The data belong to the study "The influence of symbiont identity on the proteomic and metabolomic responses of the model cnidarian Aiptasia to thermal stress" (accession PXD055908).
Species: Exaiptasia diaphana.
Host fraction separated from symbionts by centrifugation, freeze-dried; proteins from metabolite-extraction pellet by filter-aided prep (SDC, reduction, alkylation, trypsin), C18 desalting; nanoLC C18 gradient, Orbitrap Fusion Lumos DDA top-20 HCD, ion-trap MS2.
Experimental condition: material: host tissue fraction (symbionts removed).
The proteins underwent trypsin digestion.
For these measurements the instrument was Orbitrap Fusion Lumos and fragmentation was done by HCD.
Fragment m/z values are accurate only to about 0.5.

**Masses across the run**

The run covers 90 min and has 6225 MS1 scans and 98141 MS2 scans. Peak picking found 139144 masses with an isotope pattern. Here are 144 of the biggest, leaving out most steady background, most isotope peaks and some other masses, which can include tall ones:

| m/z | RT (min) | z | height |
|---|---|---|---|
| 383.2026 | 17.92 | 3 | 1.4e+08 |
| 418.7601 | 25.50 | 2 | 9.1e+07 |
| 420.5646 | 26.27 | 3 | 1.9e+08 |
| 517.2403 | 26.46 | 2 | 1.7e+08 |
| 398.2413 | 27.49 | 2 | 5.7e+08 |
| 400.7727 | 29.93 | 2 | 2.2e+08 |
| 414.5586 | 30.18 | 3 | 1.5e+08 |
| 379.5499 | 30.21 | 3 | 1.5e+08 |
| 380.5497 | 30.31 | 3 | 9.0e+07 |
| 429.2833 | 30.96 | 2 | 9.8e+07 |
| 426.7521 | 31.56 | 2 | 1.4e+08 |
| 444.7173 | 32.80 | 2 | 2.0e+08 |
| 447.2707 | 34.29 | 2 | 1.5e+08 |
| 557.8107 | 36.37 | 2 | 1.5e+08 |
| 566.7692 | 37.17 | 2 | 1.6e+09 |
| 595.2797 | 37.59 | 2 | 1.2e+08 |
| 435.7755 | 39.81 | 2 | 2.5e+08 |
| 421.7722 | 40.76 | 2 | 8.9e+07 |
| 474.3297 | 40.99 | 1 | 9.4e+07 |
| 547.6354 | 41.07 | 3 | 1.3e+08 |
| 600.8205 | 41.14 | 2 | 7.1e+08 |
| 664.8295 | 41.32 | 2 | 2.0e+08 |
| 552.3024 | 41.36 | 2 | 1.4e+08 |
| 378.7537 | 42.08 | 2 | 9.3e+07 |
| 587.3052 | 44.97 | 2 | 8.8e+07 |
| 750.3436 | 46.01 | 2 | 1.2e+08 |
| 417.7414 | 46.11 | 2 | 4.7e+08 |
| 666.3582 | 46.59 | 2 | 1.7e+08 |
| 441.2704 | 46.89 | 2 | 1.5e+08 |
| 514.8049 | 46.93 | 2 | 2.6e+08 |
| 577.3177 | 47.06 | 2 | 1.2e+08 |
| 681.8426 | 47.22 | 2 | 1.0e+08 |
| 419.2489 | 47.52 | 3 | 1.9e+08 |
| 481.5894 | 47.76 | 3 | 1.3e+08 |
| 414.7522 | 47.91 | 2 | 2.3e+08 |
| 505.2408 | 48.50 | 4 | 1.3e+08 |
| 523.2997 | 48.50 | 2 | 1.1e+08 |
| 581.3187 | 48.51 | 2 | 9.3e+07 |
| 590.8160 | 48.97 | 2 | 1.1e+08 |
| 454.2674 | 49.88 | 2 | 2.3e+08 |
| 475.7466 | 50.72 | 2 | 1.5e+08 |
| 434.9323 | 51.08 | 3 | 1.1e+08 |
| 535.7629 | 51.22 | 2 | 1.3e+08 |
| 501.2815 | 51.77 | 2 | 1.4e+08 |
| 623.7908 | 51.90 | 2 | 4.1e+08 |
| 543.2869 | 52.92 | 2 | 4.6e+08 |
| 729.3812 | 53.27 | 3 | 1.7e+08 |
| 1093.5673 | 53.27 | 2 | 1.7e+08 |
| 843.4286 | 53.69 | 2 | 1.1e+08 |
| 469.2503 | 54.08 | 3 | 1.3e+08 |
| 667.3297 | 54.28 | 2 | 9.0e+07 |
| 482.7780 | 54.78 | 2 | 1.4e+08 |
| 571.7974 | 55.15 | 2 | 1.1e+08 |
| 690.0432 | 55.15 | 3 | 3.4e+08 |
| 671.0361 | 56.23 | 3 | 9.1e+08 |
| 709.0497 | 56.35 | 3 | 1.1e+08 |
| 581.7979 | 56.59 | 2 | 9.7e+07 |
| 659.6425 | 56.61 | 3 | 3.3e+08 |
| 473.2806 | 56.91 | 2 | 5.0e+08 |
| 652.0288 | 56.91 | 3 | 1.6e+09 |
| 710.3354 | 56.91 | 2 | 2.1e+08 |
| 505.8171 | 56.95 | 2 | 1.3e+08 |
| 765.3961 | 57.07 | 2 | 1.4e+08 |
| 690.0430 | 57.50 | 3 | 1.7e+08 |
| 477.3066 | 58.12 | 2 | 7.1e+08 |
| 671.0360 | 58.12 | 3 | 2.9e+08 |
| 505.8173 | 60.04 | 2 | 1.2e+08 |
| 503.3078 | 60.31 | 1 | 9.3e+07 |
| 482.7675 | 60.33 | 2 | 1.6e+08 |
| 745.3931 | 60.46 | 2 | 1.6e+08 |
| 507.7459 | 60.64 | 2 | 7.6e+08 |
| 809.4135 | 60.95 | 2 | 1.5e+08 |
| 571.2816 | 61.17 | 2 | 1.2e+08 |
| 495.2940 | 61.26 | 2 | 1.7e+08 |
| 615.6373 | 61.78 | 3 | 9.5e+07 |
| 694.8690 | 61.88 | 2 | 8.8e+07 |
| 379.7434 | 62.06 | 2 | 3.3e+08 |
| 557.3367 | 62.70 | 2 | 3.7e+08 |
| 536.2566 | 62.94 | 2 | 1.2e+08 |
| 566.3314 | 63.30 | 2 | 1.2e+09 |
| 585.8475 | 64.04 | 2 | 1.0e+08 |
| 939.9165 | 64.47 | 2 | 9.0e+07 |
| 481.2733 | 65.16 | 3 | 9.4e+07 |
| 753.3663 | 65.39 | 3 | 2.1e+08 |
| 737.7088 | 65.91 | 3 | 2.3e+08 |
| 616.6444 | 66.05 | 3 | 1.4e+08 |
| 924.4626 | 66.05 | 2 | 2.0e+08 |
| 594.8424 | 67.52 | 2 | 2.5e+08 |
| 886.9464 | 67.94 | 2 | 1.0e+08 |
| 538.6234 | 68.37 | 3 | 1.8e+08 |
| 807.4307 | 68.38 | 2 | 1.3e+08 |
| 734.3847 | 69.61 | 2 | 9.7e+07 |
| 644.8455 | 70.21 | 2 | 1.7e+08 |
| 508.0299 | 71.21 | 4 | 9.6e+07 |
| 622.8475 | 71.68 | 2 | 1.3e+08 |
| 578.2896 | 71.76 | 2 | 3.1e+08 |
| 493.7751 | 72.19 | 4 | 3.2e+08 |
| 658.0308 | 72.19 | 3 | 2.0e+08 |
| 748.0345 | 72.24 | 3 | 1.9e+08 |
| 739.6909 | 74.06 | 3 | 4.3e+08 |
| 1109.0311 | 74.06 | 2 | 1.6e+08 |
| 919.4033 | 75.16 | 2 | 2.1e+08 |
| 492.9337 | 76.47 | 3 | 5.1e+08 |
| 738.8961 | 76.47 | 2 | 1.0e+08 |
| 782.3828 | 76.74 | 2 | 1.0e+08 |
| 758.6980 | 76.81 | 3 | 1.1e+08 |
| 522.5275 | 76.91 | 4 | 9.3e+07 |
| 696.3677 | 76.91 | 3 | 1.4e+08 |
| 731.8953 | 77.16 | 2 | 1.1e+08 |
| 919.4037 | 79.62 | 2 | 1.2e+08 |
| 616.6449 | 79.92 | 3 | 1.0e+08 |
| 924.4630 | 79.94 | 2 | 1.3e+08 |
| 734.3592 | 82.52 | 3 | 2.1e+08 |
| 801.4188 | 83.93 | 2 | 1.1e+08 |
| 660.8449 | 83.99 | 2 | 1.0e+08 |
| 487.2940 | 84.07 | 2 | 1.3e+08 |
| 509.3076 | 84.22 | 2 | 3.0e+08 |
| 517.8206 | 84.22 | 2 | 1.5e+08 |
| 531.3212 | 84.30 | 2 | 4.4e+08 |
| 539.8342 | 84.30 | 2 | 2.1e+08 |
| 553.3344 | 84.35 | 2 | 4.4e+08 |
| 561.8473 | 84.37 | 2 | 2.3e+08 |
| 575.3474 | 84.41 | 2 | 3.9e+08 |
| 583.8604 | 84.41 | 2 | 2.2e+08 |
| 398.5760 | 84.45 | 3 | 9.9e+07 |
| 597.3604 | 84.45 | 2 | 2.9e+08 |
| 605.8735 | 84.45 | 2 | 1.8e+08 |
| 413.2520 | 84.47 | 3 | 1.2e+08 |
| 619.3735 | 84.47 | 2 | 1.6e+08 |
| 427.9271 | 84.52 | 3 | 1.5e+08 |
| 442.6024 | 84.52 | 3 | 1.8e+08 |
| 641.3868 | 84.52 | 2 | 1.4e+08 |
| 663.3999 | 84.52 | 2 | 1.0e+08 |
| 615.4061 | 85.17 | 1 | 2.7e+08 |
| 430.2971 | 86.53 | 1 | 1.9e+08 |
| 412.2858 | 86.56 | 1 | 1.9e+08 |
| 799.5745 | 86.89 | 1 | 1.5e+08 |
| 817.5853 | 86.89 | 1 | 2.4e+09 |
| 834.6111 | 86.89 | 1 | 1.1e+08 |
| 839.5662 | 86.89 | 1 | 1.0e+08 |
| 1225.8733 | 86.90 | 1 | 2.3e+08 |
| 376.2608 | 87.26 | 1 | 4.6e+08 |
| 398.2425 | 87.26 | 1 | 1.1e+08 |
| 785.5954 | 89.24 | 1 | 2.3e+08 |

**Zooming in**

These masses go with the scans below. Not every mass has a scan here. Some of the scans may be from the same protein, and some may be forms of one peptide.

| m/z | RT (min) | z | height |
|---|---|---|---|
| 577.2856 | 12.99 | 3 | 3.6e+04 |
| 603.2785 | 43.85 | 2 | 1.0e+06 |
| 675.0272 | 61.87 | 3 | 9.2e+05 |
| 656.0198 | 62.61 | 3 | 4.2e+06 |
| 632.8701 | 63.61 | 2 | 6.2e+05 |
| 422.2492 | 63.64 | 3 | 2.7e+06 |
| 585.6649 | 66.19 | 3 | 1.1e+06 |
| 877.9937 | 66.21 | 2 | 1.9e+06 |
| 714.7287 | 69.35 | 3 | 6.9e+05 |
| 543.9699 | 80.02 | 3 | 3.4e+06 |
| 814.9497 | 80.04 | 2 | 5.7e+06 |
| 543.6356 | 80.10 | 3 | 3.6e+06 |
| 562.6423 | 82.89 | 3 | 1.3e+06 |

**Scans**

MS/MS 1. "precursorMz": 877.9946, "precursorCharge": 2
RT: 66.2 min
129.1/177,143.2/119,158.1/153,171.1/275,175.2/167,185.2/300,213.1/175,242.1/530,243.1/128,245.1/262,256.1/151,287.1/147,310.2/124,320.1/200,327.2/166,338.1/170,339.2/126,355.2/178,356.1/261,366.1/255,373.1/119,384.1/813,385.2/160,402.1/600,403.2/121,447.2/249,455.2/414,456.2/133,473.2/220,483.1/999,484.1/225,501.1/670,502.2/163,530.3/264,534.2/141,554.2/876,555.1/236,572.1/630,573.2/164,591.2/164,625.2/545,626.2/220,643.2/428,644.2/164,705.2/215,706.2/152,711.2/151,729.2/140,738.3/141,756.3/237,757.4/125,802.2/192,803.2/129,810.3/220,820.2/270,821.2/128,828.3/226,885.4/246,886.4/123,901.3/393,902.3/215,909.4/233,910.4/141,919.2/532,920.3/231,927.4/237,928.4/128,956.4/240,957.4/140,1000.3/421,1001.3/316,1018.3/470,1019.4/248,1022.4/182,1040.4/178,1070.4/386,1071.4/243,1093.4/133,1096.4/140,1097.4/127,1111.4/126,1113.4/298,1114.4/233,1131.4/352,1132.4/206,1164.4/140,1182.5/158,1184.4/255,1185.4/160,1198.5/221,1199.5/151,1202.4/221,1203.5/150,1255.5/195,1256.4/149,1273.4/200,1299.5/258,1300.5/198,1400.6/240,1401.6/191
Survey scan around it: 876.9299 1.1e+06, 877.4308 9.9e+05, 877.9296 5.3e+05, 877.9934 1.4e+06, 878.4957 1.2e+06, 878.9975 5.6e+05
Fragment ions: a2 = 143.2 | y1-NH3 = 158.1 | b2 = 171.1 | y1 = 175.2 | b3 = 242.1 | a4 = 327.2 | b4 = 355.2 | y4 = 530.3 | y5-H2O = 625.2 | y5-H2O iso1 = 626.2 | y5 = 643.2 | y5 iso1 = 644.2 | y6 = 756.3 | y6 iso1 = 757.4 | y7 = 885.4 | y7 iso1 = 886.4 | y8 = 956.4 | y8 iso1 = 957.4 | y9 = 1070.4 | y9 iso1 = 1071.4 | y10 = 1198.5 | y10 iso1 = 1199.5 | y11 = 1299.5 | y11 iso1 = 1300.5 | y12 = 1400.6 | y12 iso1 = 1401.6
Sequence: VAALTTQNAELINQLR - firm

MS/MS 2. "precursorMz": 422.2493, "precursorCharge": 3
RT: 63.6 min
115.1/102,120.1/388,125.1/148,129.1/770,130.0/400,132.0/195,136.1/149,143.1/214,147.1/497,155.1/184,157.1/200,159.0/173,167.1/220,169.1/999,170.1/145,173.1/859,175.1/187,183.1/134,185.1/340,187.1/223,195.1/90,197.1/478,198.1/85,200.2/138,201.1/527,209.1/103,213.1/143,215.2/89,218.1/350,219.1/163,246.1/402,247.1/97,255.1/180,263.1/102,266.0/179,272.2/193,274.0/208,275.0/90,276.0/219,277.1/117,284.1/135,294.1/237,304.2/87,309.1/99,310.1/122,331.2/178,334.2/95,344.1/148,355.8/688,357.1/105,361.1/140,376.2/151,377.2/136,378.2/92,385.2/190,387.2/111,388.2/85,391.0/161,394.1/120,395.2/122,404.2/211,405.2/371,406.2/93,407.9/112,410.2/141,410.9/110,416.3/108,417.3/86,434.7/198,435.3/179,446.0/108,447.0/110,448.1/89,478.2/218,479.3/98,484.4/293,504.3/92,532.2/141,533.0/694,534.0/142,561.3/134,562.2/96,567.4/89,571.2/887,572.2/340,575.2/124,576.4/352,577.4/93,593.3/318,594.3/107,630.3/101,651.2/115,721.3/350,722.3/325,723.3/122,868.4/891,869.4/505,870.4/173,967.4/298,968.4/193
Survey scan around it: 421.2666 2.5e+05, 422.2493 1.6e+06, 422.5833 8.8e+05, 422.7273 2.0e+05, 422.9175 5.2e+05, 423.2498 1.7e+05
Fragment ions: Imm-F = 120.1 | y1-H2O = 129.1 | y1 = 147.1 | a2 = 173.1 | b2 = 201.1 | y2 = 218.1 | y3 = 331.2 | y9^3 = 355.8 | y6^2 = 361.1 | b7^2 = 394.1 | y7^2 = 434.7 | y4 = 478.2 | y8^2 = 484.4 | y9^2 = 533.0 | y10^2 = 576.4 | y5 = 593.3 | y5 iso1 = 594.3 | y6 = 721.3 | y7 = 868.4 | y7 iso1 = 869.4 | y8 = 967.4 | y8 iso1 = 968.4
Sequence: LSPVFKDFLAK - firm

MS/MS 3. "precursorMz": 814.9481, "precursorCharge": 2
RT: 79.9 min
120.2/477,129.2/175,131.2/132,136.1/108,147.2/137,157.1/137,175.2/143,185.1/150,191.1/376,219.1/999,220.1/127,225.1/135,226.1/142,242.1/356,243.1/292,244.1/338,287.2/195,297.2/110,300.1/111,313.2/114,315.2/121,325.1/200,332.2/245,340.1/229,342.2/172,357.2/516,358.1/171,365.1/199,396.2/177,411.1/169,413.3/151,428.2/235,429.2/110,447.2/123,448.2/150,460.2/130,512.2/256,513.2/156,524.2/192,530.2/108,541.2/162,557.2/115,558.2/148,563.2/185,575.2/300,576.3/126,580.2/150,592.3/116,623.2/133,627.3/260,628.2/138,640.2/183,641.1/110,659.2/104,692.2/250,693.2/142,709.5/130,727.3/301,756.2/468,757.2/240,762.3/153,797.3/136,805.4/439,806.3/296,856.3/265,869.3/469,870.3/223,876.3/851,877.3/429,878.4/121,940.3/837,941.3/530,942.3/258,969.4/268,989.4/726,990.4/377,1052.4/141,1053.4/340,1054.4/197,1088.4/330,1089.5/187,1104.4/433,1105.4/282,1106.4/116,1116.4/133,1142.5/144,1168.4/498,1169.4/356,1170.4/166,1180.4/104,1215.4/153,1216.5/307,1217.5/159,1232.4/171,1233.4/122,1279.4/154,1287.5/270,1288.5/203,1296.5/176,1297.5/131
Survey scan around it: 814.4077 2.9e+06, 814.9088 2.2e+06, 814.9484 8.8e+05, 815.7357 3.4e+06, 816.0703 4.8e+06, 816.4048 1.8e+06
Fragment ions: Imm-F = 120.2 | b2-H2O = 225.1 | b2-NH3 = 226.1 | b3-NH3 = 325.1 | b3 = 342.2 | b4-NH3 = 396.2 | b4 = 413.3 | b5-NH3 = 524.2 | b5 = 541.2 | y5 = 592.3 | b6-NH3 = 623.2 | b6 = 640.2 | y7 = 762.3 | precursor-H2O^2 = 805.4 | y8 = 876.3 | y8 iso1 = 877.3 | y9 = 989.4 | y9 iso1 = 990.4 | y10 = 1088.4 | y10 iso1 = 1089.5 | y11 = 1216.5 | y11 iso1 = 1217.5 | y12 = 1287.5 | y12 iso1 = 1288.5
Sequence: QNVAQVLNGIQAFAR - firm

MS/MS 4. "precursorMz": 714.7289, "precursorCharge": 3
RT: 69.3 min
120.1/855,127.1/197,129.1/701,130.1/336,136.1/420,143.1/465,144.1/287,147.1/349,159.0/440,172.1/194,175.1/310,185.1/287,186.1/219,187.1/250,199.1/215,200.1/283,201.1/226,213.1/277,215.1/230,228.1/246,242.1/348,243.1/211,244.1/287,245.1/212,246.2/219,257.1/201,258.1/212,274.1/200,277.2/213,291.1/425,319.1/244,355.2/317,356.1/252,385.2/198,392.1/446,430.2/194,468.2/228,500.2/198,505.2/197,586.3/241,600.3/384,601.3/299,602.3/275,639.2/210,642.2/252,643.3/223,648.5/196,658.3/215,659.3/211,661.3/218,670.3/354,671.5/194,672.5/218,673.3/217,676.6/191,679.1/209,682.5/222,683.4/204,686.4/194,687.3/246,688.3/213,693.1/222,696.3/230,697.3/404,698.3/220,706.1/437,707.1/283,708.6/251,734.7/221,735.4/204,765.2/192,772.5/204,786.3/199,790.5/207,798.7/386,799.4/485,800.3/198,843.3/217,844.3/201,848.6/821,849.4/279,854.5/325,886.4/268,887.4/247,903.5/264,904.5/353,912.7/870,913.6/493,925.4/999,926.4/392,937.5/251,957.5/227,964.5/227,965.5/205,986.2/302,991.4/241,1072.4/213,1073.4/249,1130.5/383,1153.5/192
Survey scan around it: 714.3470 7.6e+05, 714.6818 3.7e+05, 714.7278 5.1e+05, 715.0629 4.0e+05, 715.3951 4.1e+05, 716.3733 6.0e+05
Fragment ions: Imm-F = 120.1 | y1-H2O = 129.1 | y1 = 147.1 | b1 = 172.1 | y2-H2O = 228.1 | y2 = 246.2 | a2 = 291.1 | b2 = 319.1 | b3-NH3 = 430.2 | y5 = 505.2 | y12^2 = 670.3 | b11^2 = 706.1 | b6-NH3 = 786.3 | y14^2 = 799.4 | y15^2 = 848.6 | y16^2 = 912.7 | y17^2 = 986.2
Sequence: (cam)-NFQVQERPLIQNLTSAVK - good

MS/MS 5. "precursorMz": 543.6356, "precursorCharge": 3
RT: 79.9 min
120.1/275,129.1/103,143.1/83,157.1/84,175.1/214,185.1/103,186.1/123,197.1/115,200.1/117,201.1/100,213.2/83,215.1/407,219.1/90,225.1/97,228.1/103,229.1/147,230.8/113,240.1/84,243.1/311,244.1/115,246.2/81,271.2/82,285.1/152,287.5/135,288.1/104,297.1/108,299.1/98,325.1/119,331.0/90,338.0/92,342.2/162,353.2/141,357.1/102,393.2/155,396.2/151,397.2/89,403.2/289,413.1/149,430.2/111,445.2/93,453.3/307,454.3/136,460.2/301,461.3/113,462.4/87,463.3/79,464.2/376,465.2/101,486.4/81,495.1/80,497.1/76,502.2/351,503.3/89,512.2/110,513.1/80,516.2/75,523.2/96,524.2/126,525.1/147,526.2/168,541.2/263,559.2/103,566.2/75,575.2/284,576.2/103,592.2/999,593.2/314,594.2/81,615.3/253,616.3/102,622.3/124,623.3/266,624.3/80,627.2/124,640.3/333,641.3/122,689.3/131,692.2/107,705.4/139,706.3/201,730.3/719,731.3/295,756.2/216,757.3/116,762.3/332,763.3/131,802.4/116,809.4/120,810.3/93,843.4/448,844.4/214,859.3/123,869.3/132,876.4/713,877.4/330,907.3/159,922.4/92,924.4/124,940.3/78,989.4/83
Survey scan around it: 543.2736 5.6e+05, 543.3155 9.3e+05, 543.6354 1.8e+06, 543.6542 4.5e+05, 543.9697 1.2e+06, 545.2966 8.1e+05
Same neutral mass as scan 3, in a different charge state and at about the same time. The peaks in common include scan 3's b3, b4, b5, b6, y5, y7, y8 and y9.
Fragment ions: Imm-F = 120.1 | y1-H2O = 157.1 | y1 = 175.1 | a2 = 215.1 | y2-H2O = 228.1 | y2-NH3 = 229.1 | b2 = 243.1 | y2 = 246.2 | b3 = 342.2 | y3 = 393.2 | b4 = 413.1 | y4 = 464.2 | y4 iso1 = 465.2 | b5-H2O = 523.2 | b5-NH3 = 524.2 | b5 = 541.2 | y5-NH3 = 575.2 | y5-NH3 iso1 = 576.2 | y5 = 592.2 | y5 iso1 = 593.2 | b6-H2O = 622.3 | b6-NH3 = 623.3 | b6-NH3 iso1 = 624.3 | b6 = 640.3 | b6 iso1 = 641.3 | y6 = 705.4 | y7 = 762.3 | y7 iso1 = 763.3 | y8 = 876.4 | y8 iso1 = 877.4 | b9 = 924.4 | y9 = 989.4
Sequence: QNVAQVLNGIQAFAR - firm

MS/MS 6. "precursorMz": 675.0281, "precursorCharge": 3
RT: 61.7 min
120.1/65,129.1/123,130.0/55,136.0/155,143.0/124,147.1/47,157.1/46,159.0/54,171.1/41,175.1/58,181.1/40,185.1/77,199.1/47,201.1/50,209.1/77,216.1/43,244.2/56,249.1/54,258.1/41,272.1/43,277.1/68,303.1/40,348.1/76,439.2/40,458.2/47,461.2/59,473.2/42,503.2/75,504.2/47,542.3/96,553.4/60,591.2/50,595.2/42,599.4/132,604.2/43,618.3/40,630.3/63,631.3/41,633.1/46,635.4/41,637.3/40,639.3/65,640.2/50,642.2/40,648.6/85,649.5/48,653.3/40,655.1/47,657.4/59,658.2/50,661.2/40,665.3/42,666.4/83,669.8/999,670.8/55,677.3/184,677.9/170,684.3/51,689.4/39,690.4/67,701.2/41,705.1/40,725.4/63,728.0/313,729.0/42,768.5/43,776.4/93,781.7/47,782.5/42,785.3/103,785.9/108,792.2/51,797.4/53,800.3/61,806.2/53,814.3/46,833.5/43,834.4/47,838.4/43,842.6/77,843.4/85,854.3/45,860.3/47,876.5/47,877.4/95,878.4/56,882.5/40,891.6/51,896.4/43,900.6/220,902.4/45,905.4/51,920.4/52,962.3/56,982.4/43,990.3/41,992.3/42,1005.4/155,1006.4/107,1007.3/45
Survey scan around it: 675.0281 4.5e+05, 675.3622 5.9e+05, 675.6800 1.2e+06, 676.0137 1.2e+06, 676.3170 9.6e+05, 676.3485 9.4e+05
Fragment ions: Imm-Y = 136.0 | y1 = 175.1 | b2 = 185.1 | b3 = 348.1 | y3 = 458.2 | b4 = 461.2 | y4 = 595.2 | y5 = 666.4 | b8-NH3 = 843.4 | y8 = 1005.4 | y8 iso1 = 1006.4
Sequence: ALYLIATNGTPELAHPE(cam)R - tentative; or ALYLIATNGTPELAH(cam)PER - speculative
Localization is not certain.

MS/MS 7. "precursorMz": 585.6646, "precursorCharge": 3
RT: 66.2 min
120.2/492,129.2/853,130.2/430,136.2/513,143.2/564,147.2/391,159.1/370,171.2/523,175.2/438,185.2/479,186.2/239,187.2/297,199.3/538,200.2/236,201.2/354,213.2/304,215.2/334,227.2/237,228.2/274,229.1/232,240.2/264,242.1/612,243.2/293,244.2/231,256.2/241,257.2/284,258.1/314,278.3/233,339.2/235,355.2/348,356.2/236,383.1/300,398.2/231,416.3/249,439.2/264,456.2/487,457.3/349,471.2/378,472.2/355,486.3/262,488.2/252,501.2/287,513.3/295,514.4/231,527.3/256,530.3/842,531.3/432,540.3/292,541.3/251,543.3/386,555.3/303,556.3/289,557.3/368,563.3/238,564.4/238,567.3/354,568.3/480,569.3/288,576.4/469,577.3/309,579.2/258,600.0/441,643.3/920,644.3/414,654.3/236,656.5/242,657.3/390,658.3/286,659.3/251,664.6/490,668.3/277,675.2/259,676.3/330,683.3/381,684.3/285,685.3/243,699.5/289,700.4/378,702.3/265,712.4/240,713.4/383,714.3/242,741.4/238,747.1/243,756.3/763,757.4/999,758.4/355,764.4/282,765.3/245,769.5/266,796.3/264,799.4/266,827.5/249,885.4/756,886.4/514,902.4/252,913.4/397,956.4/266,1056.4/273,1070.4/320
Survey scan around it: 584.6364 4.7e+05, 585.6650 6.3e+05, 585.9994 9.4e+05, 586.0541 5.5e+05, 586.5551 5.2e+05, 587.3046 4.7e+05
Same neutral mass as scan 1, in a different charge state and at about the same time. Recurring here: scan 1's b4, y1, y4, y5, y6, y7, y8 and y9.
Fragment ions: a2 = 143.2 | b2 = 171.2 | y1 = 175.2 | b3 = 242.1 | b4 = 355.2 | y3-H2O = 398.2 | y3 = 416.3 | b5 = 456.2 | y4-NH3 = 513.3 | y4 = 530.3 | b6 or b11^2 = 557.3 | y10^2 = 600.0 | y5 = 643.3 | y5 iso1 = 644.3 | b7-NH3 = 668.3 | y6 = 756.3 | y13^2 = 757.4 | b8 = 799.4 | y7 = 885.4 | y7 iso1 = 886.4 | y8 = 956.4 | y9 = 1070.4
Sequence: VAALTTQNAELINQLR - firm

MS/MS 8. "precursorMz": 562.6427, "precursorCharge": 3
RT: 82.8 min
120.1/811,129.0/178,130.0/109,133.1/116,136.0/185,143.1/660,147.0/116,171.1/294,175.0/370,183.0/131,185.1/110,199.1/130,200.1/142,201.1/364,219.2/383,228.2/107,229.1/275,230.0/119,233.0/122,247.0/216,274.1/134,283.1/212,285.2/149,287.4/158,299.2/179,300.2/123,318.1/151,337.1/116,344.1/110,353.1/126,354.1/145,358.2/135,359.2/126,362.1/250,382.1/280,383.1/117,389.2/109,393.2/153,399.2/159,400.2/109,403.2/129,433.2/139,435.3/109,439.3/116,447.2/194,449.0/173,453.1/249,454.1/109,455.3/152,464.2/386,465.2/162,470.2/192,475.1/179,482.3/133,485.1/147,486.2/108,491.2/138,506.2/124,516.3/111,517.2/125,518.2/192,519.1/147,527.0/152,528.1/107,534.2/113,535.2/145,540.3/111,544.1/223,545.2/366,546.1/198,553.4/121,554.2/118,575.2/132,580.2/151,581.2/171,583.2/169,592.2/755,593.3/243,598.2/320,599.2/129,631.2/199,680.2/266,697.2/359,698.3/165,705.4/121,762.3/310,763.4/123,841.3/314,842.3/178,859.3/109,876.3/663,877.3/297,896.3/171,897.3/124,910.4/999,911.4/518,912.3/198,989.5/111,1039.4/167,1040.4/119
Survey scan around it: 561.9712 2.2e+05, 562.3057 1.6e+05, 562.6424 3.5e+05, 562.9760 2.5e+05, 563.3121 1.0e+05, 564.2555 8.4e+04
Compared with scan 5, the neutral mass is about 57.02 Da heavier. The peaks in common include that scan's y1, y3, y4, y5, y6, y7, y8 and y9. Shifted by that mass: scan 5's b3 to 399.2, b4 to 470.2, b5 to 598.2, b6 to 697.2.
Fragment ions: Imm-F = 120.1 | y1 = 175.0 | b2-NH3 = 283.1 | y3 = 393.2 | b3 = 399.2 | y4-NH3 = 447.2 | b4-NH3 = 453.1 | y4 = 464.2 | y4 iso1 = 465.2 | b4 = 470.2 | b9^2 = 491.2 | y10^2 = 545.2 | y5-NH3 = 575.2 | b5-H2O = 580.2 | b5-NH3 = 581.2 | y5 = 592.2 | y5 iso1 = 593.3 | b5 = 598.2 | b5 iso1 = 599.2 | b6-NH3 = 680.2 | b6 = 697.2 | b6 iso1 = 698.3 | y6 = 705.4 | y7 = 762.3 | y7 iso1 = 763.4 | y8 = 876.3 | y8 iso1 = 877.3 | y9 = 989.5
Sequence: (cam)-QNVAQVLNGIQAFAR - fair

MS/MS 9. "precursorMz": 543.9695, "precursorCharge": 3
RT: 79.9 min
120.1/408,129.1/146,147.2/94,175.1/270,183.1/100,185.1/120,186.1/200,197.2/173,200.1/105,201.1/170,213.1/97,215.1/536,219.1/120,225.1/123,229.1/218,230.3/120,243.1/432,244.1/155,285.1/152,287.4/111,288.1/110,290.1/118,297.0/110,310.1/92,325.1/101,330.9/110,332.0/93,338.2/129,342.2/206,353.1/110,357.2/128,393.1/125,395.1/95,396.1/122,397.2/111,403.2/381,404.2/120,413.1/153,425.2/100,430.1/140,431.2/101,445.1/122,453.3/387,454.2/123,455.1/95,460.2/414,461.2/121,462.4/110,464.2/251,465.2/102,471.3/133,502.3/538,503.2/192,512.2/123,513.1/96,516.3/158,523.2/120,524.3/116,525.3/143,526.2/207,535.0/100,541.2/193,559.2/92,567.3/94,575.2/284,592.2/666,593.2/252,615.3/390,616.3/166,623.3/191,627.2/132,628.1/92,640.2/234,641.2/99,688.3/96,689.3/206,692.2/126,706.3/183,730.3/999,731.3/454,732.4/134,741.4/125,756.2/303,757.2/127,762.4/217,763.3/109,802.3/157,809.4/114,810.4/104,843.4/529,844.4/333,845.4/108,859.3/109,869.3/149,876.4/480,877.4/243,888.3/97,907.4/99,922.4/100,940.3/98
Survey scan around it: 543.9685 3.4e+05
Fragment ions: Imm-F = 120.1 | y1 = 175.1 | a2 = 215.1 | b2-H2O = 225.1 | y2-NH3 = 229.1 | b2 = 243.1 | b3-NH3 = 325.1 | b3 = 342.2 | y3 = 393.1 | b4-NH3 = 396.1 | b4 = 413.1 | y4 = 464.2 | y4 iso1 = 465.2 | b5-H2O = 523.2 | b5 = 541.2 | y5 = 592.2 | y5 iso1 = 593.2 | b6-NH3 = 623.3 | b6 = 640.2 | b6 iso1 = 641.2 | y7 = 762.4 | y7 iso1 = 763.3 | y8 = 876.4 | y8 iso1 = 877.4
Sequence: QNVAQVLNGIQAFAR as its M+1 isotope - firm

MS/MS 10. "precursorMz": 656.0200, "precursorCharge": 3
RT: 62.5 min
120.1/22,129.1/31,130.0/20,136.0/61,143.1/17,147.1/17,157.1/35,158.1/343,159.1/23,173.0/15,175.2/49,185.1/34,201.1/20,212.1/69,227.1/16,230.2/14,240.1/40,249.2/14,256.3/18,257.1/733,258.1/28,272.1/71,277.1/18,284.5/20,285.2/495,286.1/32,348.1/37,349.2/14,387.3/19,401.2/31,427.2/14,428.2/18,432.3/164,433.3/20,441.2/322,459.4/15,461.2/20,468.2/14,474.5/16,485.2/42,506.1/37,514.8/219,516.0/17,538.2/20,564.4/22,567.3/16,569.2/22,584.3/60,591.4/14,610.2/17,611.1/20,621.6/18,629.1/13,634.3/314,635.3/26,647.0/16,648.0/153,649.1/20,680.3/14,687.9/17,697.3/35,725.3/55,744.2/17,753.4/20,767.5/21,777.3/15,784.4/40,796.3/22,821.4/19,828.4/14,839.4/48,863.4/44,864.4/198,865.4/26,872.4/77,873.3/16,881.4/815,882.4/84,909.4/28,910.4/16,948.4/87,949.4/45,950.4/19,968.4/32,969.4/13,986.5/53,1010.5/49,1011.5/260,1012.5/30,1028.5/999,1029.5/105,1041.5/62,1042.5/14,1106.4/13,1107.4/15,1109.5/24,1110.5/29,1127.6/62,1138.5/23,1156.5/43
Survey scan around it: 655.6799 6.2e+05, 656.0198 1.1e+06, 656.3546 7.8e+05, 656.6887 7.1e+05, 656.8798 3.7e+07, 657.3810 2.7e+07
Fragment ions: Imm-Y = 136.0 | y1-NH3 = 158.1 | y1 = 175.2 | b2 = 185.1 | b3 = 348.1 | y3 = 401.2 | y12^3 = 441.2 | y4 = 538.2 | y8 or y17^2 = 948.4
Sequence: ALYLIATNGTPELAHPER - good

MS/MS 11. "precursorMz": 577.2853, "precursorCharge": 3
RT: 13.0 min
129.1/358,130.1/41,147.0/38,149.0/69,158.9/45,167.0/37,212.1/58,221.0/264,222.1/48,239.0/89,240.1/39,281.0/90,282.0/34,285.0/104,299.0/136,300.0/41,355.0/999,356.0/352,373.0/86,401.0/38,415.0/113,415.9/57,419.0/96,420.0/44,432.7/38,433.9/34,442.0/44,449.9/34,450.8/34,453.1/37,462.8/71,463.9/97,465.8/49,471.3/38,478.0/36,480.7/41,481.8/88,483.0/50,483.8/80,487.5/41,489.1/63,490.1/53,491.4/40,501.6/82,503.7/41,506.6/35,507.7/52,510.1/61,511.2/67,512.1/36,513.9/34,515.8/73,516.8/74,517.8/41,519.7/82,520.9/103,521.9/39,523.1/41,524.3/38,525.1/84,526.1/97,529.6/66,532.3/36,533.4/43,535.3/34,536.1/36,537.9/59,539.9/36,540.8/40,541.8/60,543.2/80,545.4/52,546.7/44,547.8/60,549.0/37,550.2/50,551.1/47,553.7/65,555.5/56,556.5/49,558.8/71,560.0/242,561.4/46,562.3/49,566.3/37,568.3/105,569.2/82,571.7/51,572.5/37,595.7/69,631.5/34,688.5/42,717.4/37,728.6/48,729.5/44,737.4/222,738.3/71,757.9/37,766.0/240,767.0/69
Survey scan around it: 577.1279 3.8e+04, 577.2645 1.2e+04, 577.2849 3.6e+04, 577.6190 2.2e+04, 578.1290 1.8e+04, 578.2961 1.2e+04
Fragment ions: nothing assigned
Sequence: no reliable match

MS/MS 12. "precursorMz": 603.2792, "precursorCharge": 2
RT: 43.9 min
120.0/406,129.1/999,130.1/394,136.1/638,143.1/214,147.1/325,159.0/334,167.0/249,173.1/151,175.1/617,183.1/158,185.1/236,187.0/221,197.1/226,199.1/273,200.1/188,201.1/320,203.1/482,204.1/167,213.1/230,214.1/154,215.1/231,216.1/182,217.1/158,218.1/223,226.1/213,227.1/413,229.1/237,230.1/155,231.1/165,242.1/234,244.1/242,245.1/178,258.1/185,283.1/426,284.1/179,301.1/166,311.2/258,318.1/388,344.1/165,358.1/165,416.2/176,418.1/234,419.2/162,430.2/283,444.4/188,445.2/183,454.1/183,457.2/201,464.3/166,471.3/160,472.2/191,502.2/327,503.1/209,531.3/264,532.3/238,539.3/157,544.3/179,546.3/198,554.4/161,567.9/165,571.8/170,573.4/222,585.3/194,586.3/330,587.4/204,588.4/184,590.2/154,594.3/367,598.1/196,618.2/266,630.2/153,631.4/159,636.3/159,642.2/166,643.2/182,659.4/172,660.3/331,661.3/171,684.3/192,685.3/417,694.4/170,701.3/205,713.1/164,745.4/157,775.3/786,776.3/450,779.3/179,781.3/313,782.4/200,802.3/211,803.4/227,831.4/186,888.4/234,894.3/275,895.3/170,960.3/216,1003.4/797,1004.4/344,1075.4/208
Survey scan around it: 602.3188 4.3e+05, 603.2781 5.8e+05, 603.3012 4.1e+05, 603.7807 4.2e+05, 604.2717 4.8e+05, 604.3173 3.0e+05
Fragment ions: y1 = 175.1 | b1 = 203.1 | b2 = 318.1 | y3 = 418.1 | y8^2 = 502.2 | y4 = 531.3 | precursor-H2O^2 = 594.3 | y5 = 660.3 | y5 iso1 = 661.3 | y6 = 775.3 | y6 iso1 = 776.3 | y7 = 888.4 | y8 = 1003.4 | y8 iso1 = 1004.4
Sequence: (ac)-C(cam)DIDELKDR - firm

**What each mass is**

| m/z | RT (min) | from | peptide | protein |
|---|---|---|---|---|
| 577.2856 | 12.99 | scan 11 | unlabelled | - |
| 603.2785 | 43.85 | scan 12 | (ac)-C(cam)DIDELKDR | Uncharacterized protein (A0A913XKX3) |
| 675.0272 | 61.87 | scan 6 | ALYLIATNGTPELAHPE(cam)R (only a guess) | non-specific serine/threonine protein kinase (A0A913Y1U2), if the peptide is right |
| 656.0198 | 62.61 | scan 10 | ALYLIATNGTPELAHPER | non-specific serine/threonine protein kinase (A0A913Y1U2) |
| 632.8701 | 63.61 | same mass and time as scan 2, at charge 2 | LSPVFKDFLAK | non-specific serine/threonine protein kinase (A0A913Y1U2) |
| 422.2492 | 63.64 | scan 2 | LSPVFKDFLAK | non-specific serine/threonine protein kinase (A0A913Y1U2) |
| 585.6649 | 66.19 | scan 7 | VAALTTQNAELINQLR | Uncharacterized protein (A0A913XKX3) |
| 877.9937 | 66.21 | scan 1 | VAALTTQNAELINQLR | Uncharacterized protein (A0A913XKX3) |
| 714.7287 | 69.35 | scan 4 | (cam)-NFQVQERPLIQNLTSAVK | Acetylserotonin O-methyltransferase (A0A913XZE6) |
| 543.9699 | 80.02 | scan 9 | QNVAQVLNGIQAFAR as its M+1 isotope | Calponin-homology (CH) domain-containing protein (A0A913YXD0) |
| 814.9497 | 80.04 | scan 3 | QNVAQVLNGIQAFAR | Calponin-homology (CH) domain-containing protein (A0A913YXD0) |
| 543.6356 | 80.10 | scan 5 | QNVAQVLNGIQAFAR | Calponin-homology (CH) domain-containing protein (A0A913YXD0) |
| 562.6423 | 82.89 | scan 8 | (cam)-QNVAQVLNGIQAFAR (uncertain) | Calponin-homology (CH) domain-containing protein (A0A913YXD0), if the peptide is right |

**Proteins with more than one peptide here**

- Scans 1, 7 and 12: 2 peptides of Uncharacterized protein (A0A913XKX3). These scans cover residues 2-26 of its 139 residues.
- Scans 2 and 10: 2 peptides of non-specific serine/threonine protein kinase (A0A913Y1U2). These scans cover residues 639-667 of its 712 residues. Scan 6 may belong here too.